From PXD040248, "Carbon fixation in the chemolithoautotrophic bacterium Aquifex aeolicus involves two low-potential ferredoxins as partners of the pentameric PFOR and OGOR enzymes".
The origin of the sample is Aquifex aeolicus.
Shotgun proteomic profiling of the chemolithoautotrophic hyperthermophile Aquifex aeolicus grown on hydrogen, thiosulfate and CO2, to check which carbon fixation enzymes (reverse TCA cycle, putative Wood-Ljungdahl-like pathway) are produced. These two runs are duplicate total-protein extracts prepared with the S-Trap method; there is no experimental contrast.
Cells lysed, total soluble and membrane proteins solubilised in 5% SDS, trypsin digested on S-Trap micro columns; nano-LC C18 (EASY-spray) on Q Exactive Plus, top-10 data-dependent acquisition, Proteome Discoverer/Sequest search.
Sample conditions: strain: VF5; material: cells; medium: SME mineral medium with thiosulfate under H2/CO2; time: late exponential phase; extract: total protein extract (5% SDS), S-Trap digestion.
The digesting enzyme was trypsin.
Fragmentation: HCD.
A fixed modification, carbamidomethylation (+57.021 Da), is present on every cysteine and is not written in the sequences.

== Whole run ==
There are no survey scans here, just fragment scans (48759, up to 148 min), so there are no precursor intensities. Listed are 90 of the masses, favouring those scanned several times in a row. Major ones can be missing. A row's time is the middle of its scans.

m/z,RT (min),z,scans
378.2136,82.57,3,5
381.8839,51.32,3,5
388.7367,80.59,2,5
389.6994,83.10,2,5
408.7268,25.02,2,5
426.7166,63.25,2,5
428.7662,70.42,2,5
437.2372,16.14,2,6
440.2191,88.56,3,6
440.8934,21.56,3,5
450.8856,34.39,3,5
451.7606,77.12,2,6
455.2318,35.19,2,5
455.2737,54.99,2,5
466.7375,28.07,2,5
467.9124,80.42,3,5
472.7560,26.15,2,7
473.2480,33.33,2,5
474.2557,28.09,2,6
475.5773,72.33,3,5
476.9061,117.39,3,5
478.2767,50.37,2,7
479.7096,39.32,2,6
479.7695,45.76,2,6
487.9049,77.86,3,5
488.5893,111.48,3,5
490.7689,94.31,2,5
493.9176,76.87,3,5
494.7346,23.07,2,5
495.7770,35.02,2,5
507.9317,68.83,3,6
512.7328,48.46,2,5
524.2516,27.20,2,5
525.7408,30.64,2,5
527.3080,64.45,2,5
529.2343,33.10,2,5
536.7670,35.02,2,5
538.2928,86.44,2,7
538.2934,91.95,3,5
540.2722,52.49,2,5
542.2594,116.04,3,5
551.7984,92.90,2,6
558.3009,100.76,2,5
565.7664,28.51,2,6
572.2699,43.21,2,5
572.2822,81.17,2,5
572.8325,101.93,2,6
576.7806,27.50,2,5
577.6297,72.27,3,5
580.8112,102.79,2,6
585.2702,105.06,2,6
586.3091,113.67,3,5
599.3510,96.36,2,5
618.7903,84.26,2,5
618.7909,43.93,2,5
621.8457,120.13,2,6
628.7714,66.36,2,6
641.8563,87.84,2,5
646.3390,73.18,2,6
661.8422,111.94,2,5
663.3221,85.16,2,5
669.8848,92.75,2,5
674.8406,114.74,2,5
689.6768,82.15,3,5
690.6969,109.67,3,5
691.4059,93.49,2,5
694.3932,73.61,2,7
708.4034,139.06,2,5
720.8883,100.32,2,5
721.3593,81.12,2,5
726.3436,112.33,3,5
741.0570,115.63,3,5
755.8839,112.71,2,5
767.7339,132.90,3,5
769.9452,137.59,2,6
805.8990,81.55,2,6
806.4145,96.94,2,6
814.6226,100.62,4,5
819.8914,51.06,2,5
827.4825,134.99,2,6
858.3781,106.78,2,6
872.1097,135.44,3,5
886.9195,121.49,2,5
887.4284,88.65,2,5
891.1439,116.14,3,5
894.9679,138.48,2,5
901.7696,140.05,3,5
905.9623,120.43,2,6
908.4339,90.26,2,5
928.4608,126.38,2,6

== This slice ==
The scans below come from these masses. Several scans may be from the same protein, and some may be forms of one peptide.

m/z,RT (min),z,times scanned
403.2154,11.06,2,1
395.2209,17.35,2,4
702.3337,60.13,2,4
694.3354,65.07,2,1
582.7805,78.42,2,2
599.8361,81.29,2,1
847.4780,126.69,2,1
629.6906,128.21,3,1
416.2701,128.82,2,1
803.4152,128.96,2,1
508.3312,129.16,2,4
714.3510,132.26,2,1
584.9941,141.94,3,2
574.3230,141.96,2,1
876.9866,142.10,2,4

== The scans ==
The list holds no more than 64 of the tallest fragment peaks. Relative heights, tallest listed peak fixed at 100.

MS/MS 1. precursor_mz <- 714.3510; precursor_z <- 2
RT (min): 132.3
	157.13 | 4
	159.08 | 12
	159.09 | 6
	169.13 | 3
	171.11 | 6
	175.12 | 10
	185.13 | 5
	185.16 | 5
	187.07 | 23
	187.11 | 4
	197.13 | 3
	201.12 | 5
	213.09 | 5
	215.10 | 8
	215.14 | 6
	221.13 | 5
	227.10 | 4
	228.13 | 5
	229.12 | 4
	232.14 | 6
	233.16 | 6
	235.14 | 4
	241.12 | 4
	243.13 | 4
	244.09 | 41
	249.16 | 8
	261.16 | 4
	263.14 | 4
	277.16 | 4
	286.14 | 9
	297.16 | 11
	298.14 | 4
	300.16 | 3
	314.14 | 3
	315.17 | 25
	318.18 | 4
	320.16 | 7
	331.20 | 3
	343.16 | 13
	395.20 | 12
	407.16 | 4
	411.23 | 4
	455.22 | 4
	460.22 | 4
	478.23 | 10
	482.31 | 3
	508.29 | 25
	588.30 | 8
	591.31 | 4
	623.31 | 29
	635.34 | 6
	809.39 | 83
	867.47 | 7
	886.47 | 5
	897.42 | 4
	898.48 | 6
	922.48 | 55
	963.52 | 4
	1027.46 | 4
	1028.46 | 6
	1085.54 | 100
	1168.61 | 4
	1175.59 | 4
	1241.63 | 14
Putative peptide: GEGVYLWDIYGR
Match confidence: secure, 99%
Protein: Adenosylmethionine-8-amino-7-oxononanoate aminotransferase (bioA, O66557)
Fragment ions: 159.08 = a2; 159.09 = W immonium; 175.12 = y1; 187.07 = b2; 201.12 = internal-DI-CO; 229.12 = internal-DI; 232.14 = y2; 235.14 = internal-VY-CO; 244.09 = b3; 249.16 = internal-YL-CO; 263.14 = internal-VY; 277.16 = internal-YL; 286.14 = internal-EGV; 315.17 = a4; 320.16 = internal-GVY; 343.16 = b4; 395.20 = y3; 508.29 = y4; 623.31 = y5; 809.39 = y6; 922.48 = y7; 1085.54 = y8; 1241.63 = y10

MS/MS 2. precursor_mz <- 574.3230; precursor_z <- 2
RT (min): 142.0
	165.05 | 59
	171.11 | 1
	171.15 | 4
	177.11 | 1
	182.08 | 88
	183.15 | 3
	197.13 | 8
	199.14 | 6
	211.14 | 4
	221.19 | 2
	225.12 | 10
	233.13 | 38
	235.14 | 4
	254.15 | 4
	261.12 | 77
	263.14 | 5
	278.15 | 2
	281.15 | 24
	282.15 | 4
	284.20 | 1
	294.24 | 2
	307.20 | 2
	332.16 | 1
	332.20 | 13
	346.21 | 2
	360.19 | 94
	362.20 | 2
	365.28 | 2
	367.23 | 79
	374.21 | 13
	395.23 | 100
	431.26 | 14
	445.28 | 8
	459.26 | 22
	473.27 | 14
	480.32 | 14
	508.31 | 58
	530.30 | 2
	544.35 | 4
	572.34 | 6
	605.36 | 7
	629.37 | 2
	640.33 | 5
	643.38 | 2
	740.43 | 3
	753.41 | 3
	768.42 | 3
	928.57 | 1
Putative peptide: [-17.0265]-QLGLLPYVVY
Match confidence: secure, 99%
Protein: Small ribosomal subunit protein bS18 (rpsR, O66476)
Fragment ions: 182.08 = y1; 197.13 = a2; 225.12 = b2; 254.15 = a3; 263.14 = y2-H2O; 281.15 = y2; 282.15 = b3; 284.20 = internal-LGL; 360.19 = internal-PYV; 362.20 = y3-H2O; 367.23 = a4; 374.21 = internal-LPY; 395.23 = b4; 459.26 = internal-PYVV; 473.27 = internal-LPYV; 480.32 = a5; 508.31 = b5; 605.36 = b6; 640.33 = y5; 740.43 = a7; 753.41 = y6; 768.42 = b7

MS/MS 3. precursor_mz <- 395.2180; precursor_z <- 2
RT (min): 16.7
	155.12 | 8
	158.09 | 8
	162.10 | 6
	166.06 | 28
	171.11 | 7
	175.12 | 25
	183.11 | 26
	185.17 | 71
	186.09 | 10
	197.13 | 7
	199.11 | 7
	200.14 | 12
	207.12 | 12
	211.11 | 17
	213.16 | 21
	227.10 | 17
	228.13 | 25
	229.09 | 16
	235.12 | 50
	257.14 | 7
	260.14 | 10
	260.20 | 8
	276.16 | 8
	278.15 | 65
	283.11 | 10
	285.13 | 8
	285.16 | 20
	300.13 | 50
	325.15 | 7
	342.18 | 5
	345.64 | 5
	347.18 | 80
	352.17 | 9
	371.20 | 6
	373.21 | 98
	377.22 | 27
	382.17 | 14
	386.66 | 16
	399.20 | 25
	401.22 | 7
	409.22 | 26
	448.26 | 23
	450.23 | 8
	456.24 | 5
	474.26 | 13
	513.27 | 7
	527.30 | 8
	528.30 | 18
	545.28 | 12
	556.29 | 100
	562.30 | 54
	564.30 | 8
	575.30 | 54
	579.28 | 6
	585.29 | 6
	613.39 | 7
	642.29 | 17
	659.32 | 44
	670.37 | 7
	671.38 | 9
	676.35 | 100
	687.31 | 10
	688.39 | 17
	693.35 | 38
Putative peptide: LNNAVMK
Match confidence: secure, 99%
Protein: Adenosylmethionine-8-amino-7-oxononanoate aminotransferase (bioA, O66557)
Fragment ions: 200.14 = a2; 211.11 = b2-NH3; 228.13 = b2; 260.14 = y2-H2O; 278.15 = y2; 300.13 = internal-NNA; 325.15 = b3-NH3; 342.18 = b3; 377.22 = y3; 399.20 = internal-NNAV; 448.26 = y4; 545.28 = y5-NH3; 562.30 = y5; 659.32 = y6-NH3; 676.35 = y6
Probable co-eluting peptide: VLTTPEK (2+), giving 213.16 = b2; 276.16 = y2; 373.21 = y3; 474.26 = y4; 575.30 = y5; 688.39 = y6

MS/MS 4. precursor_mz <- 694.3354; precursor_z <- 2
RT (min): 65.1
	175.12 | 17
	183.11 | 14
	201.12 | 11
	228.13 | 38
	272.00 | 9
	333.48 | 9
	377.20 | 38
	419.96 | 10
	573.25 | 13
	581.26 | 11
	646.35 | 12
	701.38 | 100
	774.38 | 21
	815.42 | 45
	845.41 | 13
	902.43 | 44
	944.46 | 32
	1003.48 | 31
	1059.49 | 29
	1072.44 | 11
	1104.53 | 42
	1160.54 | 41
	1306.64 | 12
Putative peptide: LNTDENPNIAMR
Match confidence: secure, 99%
Protein: Thioredoxin (trxA1, O67747)
Fragment ions: 175.12 = y1; 228.13 = b2; 377.20 = y3; 573.25 = b5; 701.38 = y6; 815.42 = y7; 944.46 = y8; 1059.49 = y9; 1160.54 = y10

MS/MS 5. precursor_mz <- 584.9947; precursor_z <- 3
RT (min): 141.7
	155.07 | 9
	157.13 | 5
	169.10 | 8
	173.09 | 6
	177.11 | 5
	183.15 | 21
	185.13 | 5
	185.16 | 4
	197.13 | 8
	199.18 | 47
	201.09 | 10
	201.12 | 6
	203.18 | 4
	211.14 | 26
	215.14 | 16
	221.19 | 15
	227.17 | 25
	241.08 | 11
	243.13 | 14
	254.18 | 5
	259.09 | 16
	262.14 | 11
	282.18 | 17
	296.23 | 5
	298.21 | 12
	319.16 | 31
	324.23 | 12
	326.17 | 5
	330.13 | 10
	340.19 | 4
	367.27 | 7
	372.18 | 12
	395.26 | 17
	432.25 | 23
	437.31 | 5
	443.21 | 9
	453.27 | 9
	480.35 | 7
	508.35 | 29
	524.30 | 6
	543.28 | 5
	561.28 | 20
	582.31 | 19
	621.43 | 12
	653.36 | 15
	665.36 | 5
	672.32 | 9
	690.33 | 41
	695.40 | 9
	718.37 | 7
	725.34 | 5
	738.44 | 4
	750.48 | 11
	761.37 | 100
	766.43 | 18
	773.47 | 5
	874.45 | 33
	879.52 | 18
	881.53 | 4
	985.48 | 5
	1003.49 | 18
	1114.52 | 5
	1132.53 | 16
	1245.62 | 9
Putative peptide: IIAPIIEEIAEELGDK
Match confidence: secure, 99%
Protein: Thioredoxin (trxA1, O67747)
Fragment ions: 157.13 = internal-IA-CO; 169.10 = internal-AP; 173.09 = internal-AE-CO; 183.15 = internal-PI-CO; 185.13 = internal-IA; 199.18 = a2; 201.09 = internal-AE; 211.14 = internal-PI; 215.14 = internal-IE-CO; 227.17 = b2; 241.08 = internal-EE-H2O; 243.13 = internal-IE; 259.09 = internal-EE; 262.14 = y2; 282.18 = internal-IAP; 298.21 = b3; 319.16 = y3; 324.23 = internal-PII; 330.13 = internal-AEE; 367.27 = a4; 372.18 = internal-IEE; 395.26 = b4; 432.25 = y4; 443.21 = internal-EEIA; 453.27 = internal-PIIE; 480.35 = a5; 508.35 = b5; 543.28 = y5-H2O; 561.28 = y5; 582.31 = internal-PIIEE; 621.43 = b6; 672.32 = y6-H2O; 690.33 = y6; 695.40 = internal-PIIEEI; 750.48 = b7; 761.37 = y7; 874.45 = y8; 879.52 = b8; 985.48 = y9-H2O; 1003.49 = y9; 1114.52 = y10-H2O; 1132.53 = y10; 1245.62 = y11

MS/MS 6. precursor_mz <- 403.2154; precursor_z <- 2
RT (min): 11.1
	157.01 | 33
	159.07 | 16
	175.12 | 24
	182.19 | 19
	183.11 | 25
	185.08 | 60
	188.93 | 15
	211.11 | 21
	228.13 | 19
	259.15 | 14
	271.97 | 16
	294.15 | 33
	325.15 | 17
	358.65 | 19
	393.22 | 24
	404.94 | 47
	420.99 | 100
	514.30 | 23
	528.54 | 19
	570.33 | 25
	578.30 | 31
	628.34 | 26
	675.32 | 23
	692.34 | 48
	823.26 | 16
Against scan 3, the neutral mass is about 15.99 Da heavier. Shared peaks include scan 3's b2. Shifted by that mass: that scan's y2 to 294.15, y3 to 393.22, y5 to 578.30, y6 to 692.34.
Putative peptide: LNNAVM[+15.9949]K
Match confidence: secure, 99%
Protein: Adenosylmethionine-8-amino-7-oxononanoate aminotransferase (bioA, O66557)
Fragment ions: 211.11 = b2-NH3; 228.13 = b2; 294.15 = y2; 325.15 = b3-NH3; 393.22 = y3; 514.30 = y5-CH4SO; 578.30 = y5; 628.34 = y6-CH4SO; 675.32 = y6-NH3; 692.34 = y6

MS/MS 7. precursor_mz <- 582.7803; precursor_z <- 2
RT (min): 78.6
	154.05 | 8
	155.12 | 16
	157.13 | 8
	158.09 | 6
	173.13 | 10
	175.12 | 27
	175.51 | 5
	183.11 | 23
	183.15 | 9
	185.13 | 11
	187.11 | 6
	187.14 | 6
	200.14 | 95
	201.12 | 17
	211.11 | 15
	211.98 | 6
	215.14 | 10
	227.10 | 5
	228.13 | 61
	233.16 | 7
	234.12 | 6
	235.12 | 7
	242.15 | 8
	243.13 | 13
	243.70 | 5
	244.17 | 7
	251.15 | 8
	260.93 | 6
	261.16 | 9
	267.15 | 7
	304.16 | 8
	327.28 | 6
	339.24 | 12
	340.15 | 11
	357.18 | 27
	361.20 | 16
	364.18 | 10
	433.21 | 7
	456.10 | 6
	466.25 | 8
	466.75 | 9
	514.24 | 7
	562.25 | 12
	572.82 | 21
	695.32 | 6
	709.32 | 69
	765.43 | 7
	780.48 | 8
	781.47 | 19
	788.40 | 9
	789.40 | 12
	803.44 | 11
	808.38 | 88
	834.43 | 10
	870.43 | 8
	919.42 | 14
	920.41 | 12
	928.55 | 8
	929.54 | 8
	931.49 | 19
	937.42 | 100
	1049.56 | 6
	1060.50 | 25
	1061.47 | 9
Putative peptide: NLEVFEEER
Match confidence: secure, 99%
Protein: Adenosylmethionine-8-amino-7-oxononanoate aminotransferase (bioA, O66557)
Fragment ions: 158.09 = y1-NH3; 175.12 = y1; 200.14 = a2; 211.11 = b2-NH3; 215.14 = internal-LE-CO; 228.13 = b2; 243.13 = internal-LE; 304.16 = y2; 340.15 = b3-NH3; 357.18 = b3; 433.21 = y3; 562.25 = y4; 709.32 = y5; 808.38 = y6; 919.42 = y7-H2O; 920.41 = y7-NH3; 937.42 = y7

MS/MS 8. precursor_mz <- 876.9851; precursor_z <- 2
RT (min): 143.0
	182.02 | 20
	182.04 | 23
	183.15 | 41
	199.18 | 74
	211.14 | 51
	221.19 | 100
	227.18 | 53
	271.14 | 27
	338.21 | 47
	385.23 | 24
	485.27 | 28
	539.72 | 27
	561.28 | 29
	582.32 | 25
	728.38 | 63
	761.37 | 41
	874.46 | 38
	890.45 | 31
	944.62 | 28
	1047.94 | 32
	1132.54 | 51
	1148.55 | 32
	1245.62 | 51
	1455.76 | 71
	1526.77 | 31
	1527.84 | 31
The same neutral mass as scan 5, at another charge. Recurring here: that scan's b2, y5, y7, y8, y10 and y11.
Putative peptide: IIAPIIEEIAEELGDK
Match confidence: probable, 90%
Protein: Thioredoxin (trxA1, O67747)
Fragment ions: 183.15 = internal-PI-CO; 199.18 = a2; 211.14 = internal-PI; 227.18 = b2; 561.28 = y5; 582.32 = internal-PIIEE; 728.38 = y13++; 761.37 = y7; 874.46 = y8; 1132.54 = y10; 1245.62 = y11; 1455.76 = y13; 1526.77 = y14

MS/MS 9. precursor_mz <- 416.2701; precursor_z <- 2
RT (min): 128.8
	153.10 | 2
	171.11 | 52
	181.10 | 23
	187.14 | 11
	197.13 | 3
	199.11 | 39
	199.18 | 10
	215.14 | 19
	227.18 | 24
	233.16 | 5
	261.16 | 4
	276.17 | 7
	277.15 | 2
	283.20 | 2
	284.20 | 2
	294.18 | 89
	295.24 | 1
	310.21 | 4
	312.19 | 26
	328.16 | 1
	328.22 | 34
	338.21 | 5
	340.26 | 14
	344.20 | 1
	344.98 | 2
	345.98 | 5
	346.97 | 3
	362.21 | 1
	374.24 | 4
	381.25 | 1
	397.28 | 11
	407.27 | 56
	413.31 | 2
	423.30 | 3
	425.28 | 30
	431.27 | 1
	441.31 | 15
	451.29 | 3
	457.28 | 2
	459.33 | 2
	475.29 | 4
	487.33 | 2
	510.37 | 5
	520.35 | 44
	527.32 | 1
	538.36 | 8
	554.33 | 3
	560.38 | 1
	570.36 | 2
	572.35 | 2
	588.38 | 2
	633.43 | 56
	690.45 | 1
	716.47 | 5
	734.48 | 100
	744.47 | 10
Putative peptide: PTIILFK
Match confidence: secure, 99%
Protein: Thioredoxin (trxA1, O67747)
Fragment ions: 171.11 = a2; 181.10 = b2-H2O; 187.14 = internal-TI-CO; 197.13 = internal-TI-H2O; 199.11 = b2; 199.18 = internal-II-CO; 215.14 = internal-TI; 227.18 = internal-II; 233.16 = internal-LF-CO; 261.16 = internal-LF; 276.17 = y2-H2O; 277.15 = y2-NH3; 284.20 = a3; 294.18 = y2; 310.21 = internal-TII-H2O; 312.19 = b3; 328.22 = internal-TII; 340.26 = internal-IIL; 374.24 = internal-ILF; 397.28 = a4; 407.27 = y3; 425.28 = b4; 441.31 = internal-TIIL; 487.33 = internal-IILF; 510.37 = a5; 520.35 = y4; 538.36 = b5; 633.43 = y5; 716.47 = y6-H2O; 734.48 = y6

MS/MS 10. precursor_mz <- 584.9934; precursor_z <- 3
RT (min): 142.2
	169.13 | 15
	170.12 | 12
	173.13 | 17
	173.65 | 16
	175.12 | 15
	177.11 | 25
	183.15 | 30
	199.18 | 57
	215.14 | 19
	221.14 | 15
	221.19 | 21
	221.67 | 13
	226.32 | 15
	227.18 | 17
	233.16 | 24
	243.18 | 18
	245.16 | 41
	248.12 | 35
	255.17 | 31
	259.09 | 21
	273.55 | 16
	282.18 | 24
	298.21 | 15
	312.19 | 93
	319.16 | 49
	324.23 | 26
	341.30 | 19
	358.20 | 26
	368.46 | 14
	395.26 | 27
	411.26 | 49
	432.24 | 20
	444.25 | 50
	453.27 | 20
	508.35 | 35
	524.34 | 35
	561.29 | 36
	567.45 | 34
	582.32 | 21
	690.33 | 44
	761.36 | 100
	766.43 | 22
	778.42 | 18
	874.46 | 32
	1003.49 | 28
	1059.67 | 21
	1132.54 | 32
The same neutral mass as scan 8, at another charge. Recurring here: scan 8's b2, y5, y7, y8 and y10.
Putative peptide: IIAPIIEEIAEELGDK
Match confidence: secure, 99%
Protein: Thioredoxin (trxA1, O67747)
Fragment ions: 199.18 = a2; 227.18 = b2; 282.18 = internal-IAP; 298.21 = b3; 319.16 = y3; 324.23 = internal-PII; 395.26 = b4; 432.24 = y4; 453.27 = internal-PIIE; 508.35 = b5; 561.29 = y5; 582.32 = internal-PIIEE; 690.33 = y6; 761.36 = y7; 874.46 = y8; 1003.49 = y9; 1132.54 = y10

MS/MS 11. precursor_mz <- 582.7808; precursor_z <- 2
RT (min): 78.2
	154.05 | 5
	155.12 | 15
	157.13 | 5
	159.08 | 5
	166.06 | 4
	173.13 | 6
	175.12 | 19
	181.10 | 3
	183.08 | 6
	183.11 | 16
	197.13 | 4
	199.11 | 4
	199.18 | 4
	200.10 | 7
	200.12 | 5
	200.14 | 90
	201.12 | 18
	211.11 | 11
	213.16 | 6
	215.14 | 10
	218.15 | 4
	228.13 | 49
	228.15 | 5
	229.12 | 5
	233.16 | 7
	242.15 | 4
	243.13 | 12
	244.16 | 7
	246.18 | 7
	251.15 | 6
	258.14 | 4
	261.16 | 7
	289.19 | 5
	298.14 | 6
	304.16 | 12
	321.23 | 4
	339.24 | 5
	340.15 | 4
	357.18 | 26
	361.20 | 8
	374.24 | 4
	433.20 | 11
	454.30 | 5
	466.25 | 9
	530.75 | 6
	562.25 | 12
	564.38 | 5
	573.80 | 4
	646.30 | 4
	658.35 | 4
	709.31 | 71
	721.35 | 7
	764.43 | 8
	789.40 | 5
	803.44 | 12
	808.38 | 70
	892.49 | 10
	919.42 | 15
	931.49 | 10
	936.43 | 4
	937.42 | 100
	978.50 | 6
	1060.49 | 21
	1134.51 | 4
Same precursor as scan 7 and at about the same time. The peaks in common include that scan's b3, y1, y2, y3, y4, y5, y6 and y7.
Putative peptide: NLEVFEEER
Match confidence: secure, 99%
Protein: Adenosylmethionine-8-amino-7-oxononanoate aminotransferase (bioA, O66557)
Fragment ions: 175.12 = y1; 200.14 = a2; 201.12 = internal-EV-CO; 211.11 = b2-NH3; 215.14 = internal-LE-CO; 228.13 = b2; 229.12 = internal-EV; 243.13 = internal-LE; 304.16 = y2; 340.15 = b3-NH3; 357.18 = b3; 433.20 = y3; 562.25 = y4; 709.31 = y5; 808.38 = y6; 919.42 = y7-H2O; 937.42 = y7

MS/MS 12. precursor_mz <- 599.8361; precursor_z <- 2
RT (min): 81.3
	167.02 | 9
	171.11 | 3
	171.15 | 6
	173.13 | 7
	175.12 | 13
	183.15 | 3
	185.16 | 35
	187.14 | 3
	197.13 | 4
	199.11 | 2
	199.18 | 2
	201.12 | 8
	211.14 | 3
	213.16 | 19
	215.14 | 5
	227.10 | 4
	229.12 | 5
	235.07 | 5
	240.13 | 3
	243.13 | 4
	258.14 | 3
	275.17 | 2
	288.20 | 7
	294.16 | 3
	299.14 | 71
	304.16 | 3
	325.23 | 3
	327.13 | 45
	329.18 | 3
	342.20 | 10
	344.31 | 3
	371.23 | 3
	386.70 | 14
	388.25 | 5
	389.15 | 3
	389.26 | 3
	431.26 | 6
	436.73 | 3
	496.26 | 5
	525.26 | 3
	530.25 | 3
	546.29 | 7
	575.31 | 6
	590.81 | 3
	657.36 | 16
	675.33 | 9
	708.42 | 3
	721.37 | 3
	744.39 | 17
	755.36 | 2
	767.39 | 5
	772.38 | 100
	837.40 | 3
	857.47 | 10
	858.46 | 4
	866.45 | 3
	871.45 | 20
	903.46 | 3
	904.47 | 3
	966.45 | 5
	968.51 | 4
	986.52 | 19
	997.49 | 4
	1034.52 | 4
Putative peptide: LVEISPEGLNK
Match confidence: secure, 99%
Protein: Adenosylmethionine-8-amino-7-oxononanoate aminotransferase (bioA, O66557)
Fragment ions: 185.16 = a2; 213.16 = b2; 329.18 = y6++; 342.20 = b3; 431.26 = y4; 657.36 = y6; 744.39 = y7; 857.47 = y8; 968.51 = y9-H2O; 986.52 = y9
Probable co-eluting peptide: YYVPEEELR (2+), giving 175.12 = y1; 288.20 = y2; 327.13 = b2; 546.29 = y4; 675.33 = y5; 772.38 = y6; 871.45 = y7; 1034.52 = y8

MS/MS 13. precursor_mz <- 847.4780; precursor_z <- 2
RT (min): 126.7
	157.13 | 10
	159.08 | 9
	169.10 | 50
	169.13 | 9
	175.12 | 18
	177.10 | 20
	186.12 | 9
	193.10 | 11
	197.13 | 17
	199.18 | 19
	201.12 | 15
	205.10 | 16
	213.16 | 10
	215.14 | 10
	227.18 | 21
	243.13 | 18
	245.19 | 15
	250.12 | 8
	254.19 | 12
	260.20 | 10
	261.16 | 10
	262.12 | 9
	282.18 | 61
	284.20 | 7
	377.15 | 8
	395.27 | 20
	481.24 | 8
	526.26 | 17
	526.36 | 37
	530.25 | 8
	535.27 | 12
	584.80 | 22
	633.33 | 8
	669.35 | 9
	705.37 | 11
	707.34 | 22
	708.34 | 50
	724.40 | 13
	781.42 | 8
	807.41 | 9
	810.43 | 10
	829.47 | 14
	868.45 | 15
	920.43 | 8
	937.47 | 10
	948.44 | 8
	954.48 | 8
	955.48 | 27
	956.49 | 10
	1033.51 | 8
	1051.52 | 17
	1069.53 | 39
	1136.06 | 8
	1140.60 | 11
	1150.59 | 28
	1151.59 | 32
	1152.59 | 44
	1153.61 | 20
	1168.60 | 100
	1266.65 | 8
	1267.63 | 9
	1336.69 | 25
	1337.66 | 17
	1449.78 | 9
Putative peptide: VAHTTTLGSSNVPAILL
Match confidence: secure, 99%
Protein: Adenosylmethionine-8-amino-7-oxononanoate aminotransferase (bioA, O66557)
Fragment ions: 227.18 = y2-H2O; 245.19 = y2; 282.18 = internal-PAI; 395.27 = internal-PAIL; 526.26 = b11-H2O++; 526.36 = y5; 535.27 = b11++; 584.80 = b12++; 633.33 = b13++; 724.40 = b7; 781.42 = b8; 868.45 = b9; 937.47 = b10-H2O; 1051.52 = b11-H2O; 1069.53 = b11; 1140.60 = a12; 1150.59 = b12-H2O; 1151.59 = b12-H2O 13C; 1152.59 = b12-H2O 13C2; 1168.60 = b12; 1336.69 = b14; 1449.78 = b15

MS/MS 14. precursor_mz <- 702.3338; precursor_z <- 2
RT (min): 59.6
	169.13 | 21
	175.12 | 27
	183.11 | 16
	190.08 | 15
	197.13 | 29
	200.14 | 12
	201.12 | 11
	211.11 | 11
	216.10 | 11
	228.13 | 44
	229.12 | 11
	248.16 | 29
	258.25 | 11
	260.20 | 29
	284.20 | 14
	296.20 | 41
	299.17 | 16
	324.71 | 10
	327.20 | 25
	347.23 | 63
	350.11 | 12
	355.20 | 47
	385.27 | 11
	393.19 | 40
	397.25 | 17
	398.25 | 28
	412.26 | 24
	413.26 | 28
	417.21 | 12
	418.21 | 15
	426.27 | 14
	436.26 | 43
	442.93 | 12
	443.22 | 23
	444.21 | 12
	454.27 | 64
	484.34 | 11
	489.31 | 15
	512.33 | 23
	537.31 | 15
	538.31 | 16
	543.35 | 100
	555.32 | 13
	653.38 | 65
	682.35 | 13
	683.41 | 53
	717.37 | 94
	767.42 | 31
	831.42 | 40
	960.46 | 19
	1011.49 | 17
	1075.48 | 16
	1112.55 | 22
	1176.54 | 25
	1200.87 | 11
Against scan 4, the neutral mass is about 16.00 Da heavier. Recurring here: that scan's b2 and y1. Shifted by that mass: that scan's y3 to 393.19, y6 to 717.37, y7 to 831.42, y8 to 960.46, y9 to 1075.48.
Putative peptide: LNTDENPNIAM[+15.9949]R
Match confidence: secure, 99%
Protein: Thioredoxin (trxA1, O67747)
Fragment ions: 175.12 = y1; 200.14 = a2; 211.11 = b2-NH3; 228.13 = b2; 299.17 = internal-NIA; 393.19 = y3; 444.21 = b4; 653.38 = y6-CH4SO; 717.37 = y6; 767.42 = y7-CH4SO; 831.42 = y7; 960.46 = y8; 1011.49 = y9-CH4SO; 1075.48 = y9; 1176.54 = y10

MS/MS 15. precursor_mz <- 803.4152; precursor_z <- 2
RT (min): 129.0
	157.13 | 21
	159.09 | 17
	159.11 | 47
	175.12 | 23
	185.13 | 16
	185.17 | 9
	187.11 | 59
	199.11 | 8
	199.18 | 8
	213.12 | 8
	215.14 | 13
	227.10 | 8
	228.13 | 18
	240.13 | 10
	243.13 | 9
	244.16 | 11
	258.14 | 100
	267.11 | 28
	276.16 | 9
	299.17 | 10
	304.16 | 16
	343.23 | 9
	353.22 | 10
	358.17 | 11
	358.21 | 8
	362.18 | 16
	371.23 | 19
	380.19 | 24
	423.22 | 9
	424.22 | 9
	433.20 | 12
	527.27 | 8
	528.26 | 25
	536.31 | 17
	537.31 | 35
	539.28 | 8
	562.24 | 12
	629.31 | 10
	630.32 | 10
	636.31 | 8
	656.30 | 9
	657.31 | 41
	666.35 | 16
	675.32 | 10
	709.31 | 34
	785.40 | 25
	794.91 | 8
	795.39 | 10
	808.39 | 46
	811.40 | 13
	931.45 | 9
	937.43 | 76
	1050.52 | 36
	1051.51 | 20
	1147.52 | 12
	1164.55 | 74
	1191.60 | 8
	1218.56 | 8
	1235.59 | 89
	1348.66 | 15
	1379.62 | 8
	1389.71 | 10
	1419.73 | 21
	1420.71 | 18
Relative to scan 11, this peptide measures about 441.27 Da heavier. Shared peaks include scan 11's y1, y2, y3, y4, y5, y6 and y7.
Putative peptide: SVALANLEVFEEER
Match confidence: probable, 90%
Protein: Adenosylmethionine-8-amino-7-oxononanoate aminotransferase (bioA, O66557)
Fragment ions: 157.13 = internal-AL-CO; 159.11 = a2; 175.12 = y1; 185.13 = internal-AL; 187.11 = b2; 215.14 = internal-LE-CO; 228.13 = internal-NL; 240.13 = b3-H2O; 243.13 = internal-LE; 258.14 = b3; 299.17 = internal-LAN; 304.16 = y2; 343.23 = a4; 353.22 = b4-H2O; 371.23 = b4; 433.20 = y3; 539.28 = b6-NH3; 562.24 = y4; 709.31 = y5; 808.39 = y6; 937.43 = y7; 1050.52 = y8; 1147.52 = y9-NH3; 1164.55 = y9; 1218.56 = y10-NH3; 1235.59 = y10; 1348.66 = y11; 1419.73 = y12

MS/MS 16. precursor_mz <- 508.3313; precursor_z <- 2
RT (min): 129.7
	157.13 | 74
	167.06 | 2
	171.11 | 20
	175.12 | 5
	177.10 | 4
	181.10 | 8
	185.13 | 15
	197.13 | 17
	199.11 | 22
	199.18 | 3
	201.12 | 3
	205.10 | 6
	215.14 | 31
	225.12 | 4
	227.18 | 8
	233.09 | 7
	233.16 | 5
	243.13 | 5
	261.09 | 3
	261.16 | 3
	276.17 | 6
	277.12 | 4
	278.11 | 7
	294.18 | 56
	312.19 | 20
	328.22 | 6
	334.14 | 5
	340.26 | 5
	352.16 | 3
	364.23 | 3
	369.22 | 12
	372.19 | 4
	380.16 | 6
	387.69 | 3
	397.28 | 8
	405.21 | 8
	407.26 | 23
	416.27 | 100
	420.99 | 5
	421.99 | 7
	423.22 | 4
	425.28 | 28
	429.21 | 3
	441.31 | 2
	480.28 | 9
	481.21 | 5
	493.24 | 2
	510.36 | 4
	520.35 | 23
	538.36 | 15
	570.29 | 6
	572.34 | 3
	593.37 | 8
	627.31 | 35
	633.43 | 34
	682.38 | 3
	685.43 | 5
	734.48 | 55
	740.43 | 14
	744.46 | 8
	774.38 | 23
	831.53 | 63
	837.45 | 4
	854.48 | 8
Relative to scan 9, the neutral mass is about 184.12 Da heavier. Shared peaks include scan 9's y2, y3, y4, y5 and y6.
Putative peptide: AIPTIILFK
Match confidence: secure, 99%
Protein: Thioredoxin (trxA1, O67747)
Fragment ions: 157.13 = a2; 171.11 = internal-PT-CO; 181.10 = internal-PT-H2O; 185.13 = b2; 197.13 = internal-TI-H2O; 199.11 = internal-PT; 199.18 = internal-II-CO; 215.14 = internal-TI; 227.18 = internal-II; 233.16 = internal-LF-CO; 261.16 = internal-LF; 276.17 = y2-H2O; 294.18 = y2; 312.19 = internal-IPT; 328.22 = internal-TII; 340.26 = internal-IIL; 407.26 = y3; 416.27 = y7++; 425.28 = internal-IPTI; 441.31 = internal-TIIL; 520.35 = y4; 538.36 = internal-PTIIL; 633.43 = y5; 685.43 = internal-PTIILF; 734.48 = y6; 831.53 = y7

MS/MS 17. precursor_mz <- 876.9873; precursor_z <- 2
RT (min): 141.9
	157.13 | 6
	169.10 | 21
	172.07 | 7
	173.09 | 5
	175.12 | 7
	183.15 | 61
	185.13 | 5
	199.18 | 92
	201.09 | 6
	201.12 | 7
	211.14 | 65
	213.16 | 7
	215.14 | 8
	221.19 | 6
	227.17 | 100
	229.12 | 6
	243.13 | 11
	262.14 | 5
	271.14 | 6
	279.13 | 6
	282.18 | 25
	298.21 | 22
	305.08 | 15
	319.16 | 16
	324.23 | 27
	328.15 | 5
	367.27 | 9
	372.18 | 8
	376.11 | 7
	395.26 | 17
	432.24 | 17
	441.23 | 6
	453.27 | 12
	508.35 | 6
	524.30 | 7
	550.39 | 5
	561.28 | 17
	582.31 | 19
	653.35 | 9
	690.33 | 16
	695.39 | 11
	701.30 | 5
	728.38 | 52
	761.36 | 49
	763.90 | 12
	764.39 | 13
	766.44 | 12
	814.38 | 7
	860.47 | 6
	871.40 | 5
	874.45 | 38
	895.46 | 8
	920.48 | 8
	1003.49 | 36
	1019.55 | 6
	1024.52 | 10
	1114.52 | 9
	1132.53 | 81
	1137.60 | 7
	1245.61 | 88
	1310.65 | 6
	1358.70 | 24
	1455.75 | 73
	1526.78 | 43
Same neutral mass as scan 10, in a different charge state and at about the same time. Recurring here: that scan's y3, y4, y5, y6, y7, y8, y9 and y10.
Putative peptide: IIAPIIEEIAEELGDK
Match confidence: secure, 99%
Protein: Thioredoxin (trxA1, O67747)
Fragment ions: 157.13 = internal-IA-CO; 169.10 = internal-AP; 173.09 = internal-AE-CO; 183.15 = internal-PI-CO; 185.13 = internal-IA; 199.18 = a2; 201.09 = internal-AE; 211.14 = internal-PI; 215.14 = internal-IE-CO; 227.17 = b2; 243.13 = internal-IE; 262.14 = y2; 282.18 = internal-IAP; 298.21 = b3; 319.16 = y3; 324.23 = internal-PII; 367.27 = a4; 372.18 = internal-IEE; 395.26 = b4; 432.24 = y4; 453.27 = internal-PIIE; 508.35 = b5; 561.28 = y5; 582.31 = internal-PIIEE; 690.33 = y6; 695.39 = internal-PIIEEI; 728.38 = y13++; 761.36 = y7; 763.90 = y14++; 874.45 = y8; 1003.49 = y9; 1114.52 = y10-H2O; 1132.53 = y10; 1245.61 = y11; 1358.70 = y12; 1455.75 = y13; 1526.78 = y14

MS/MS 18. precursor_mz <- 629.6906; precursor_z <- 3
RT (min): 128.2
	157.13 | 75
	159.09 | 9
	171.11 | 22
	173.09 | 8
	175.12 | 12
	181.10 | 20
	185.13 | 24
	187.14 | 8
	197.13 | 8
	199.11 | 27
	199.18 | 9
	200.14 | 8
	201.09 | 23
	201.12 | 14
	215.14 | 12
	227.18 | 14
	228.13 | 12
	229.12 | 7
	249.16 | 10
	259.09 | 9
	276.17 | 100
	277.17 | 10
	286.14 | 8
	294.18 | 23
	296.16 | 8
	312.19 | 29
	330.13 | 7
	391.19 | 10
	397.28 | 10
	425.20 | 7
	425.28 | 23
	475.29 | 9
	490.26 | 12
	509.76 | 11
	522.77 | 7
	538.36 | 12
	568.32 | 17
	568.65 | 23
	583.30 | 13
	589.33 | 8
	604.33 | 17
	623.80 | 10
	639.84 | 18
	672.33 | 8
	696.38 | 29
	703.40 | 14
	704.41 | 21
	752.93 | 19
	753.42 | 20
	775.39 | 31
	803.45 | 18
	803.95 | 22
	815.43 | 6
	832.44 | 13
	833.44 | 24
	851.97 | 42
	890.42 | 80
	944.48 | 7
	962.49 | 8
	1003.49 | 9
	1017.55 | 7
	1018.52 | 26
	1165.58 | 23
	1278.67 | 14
Compared with scan 16, this peptide measures about 871.40 Da heavier. The peaks in common include that scan's b2. Shifted by that mass, divided by the ion's charge: scan 16's y2 to 1165.58 (y10 here), y3 to 1278.67 (y11 here), y7++ to 851.97 (y15++ here).
Putative peptide: AIPTIILFKN[+0.9840]GEVVDTR
Match confidence: secure, 99%
Protein: Thioredoxin (trxA1, O67747)
Fragment ions: 157.13 = a2; 171.11 = internal-PT-CO; 175.12 = y1; 181.10 = internal-PT-H2O; 185.13 = b2; 187.14 = internal-TI-CO; 197.13 = internal-TI-H2O; 199.11 = internal-PT; 199.18 = internal-II-CO; 201.12 = internal-EV-CO; 215.14 = internal-TI; 227.18 = internal-II; 229.12 = internal-EV; 276.17 = y2; 286.14 = internal-GEV; 294.18 = internal-IPT-H2O; 312.19 = internal-IPT; 391.19 = y3; 425.28 = internal-IPTI; 490.26 = y4; 509.76 = y9++; 538.36 = internal-PTIIL; 568.32 = y15+++; 568.65 = y15+++ 13C; 583.30 = y10++; 589.33 = y5; 639.84 = y11++; 696.38 = y12++; 752.93 = y13++; 753.42 = y13++ 13C; 775.39 = y7; 803.45 = y14++; 803.95 = y14++ 13C; 851.97 = y15++; 890.42 = y8; 1018.52 = y9; 1165.58 = y10; 1278.67 = y11

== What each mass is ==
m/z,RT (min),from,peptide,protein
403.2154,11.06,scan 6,LNNAVM[+15.9949]K,bioA
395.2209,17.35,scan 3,LNNAVMK,bioA
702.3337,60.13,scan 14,LNTDENPNIAM[+15.9949]R,trxA1
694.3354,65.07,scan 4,LNTDENPNIAMR,trxA1
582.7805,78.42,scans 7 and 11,NLEVFEEER,bioA
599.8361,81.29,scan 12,LVEISPEGLNK,bioA
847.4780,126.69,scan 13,VAHTTTLGSSNVPAILL,bioA
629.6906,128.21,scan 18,AIPTIILFKN[+0.9840]GEVVDTR,trxA1
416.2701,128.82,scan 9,PTIILFK,trxA1
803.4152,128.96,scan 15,SVALANLEVFEEER,bioA
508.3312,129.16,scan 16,AIPTIILFK,trxA1
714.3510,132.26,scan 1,GEGVYLWDIYGR,bioA
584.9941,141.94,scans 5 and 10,IIAPIIEEIAEELGDK,trxA1
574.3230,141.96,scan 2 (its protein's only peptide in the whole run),[-17.0265]-QLGLLPYVVY,rpsR (rests on one peptide)
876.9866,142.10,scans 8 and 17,IIAPIIEEIAEELGDK,trxA1

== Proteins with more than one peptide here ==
- Scans 1, 3, 6, 7, 11, 12, 13 and 15: 6 peptides of Adenosylmethionine-8-amino-7-oxononanoate aminotransferase (bioA, O66557). These scans cover residues 38-49, 70-76, 81-97, 101-111 and 332-345 of its 453 residues.
- Scans 4, 5, 8, 9, 10, 14, 16, 17 and 18: 5 peptides of Thioredoxin (trxA1, O67747). These scans cover residues 38-53, 59-70 and 75-91 of its 139 residues.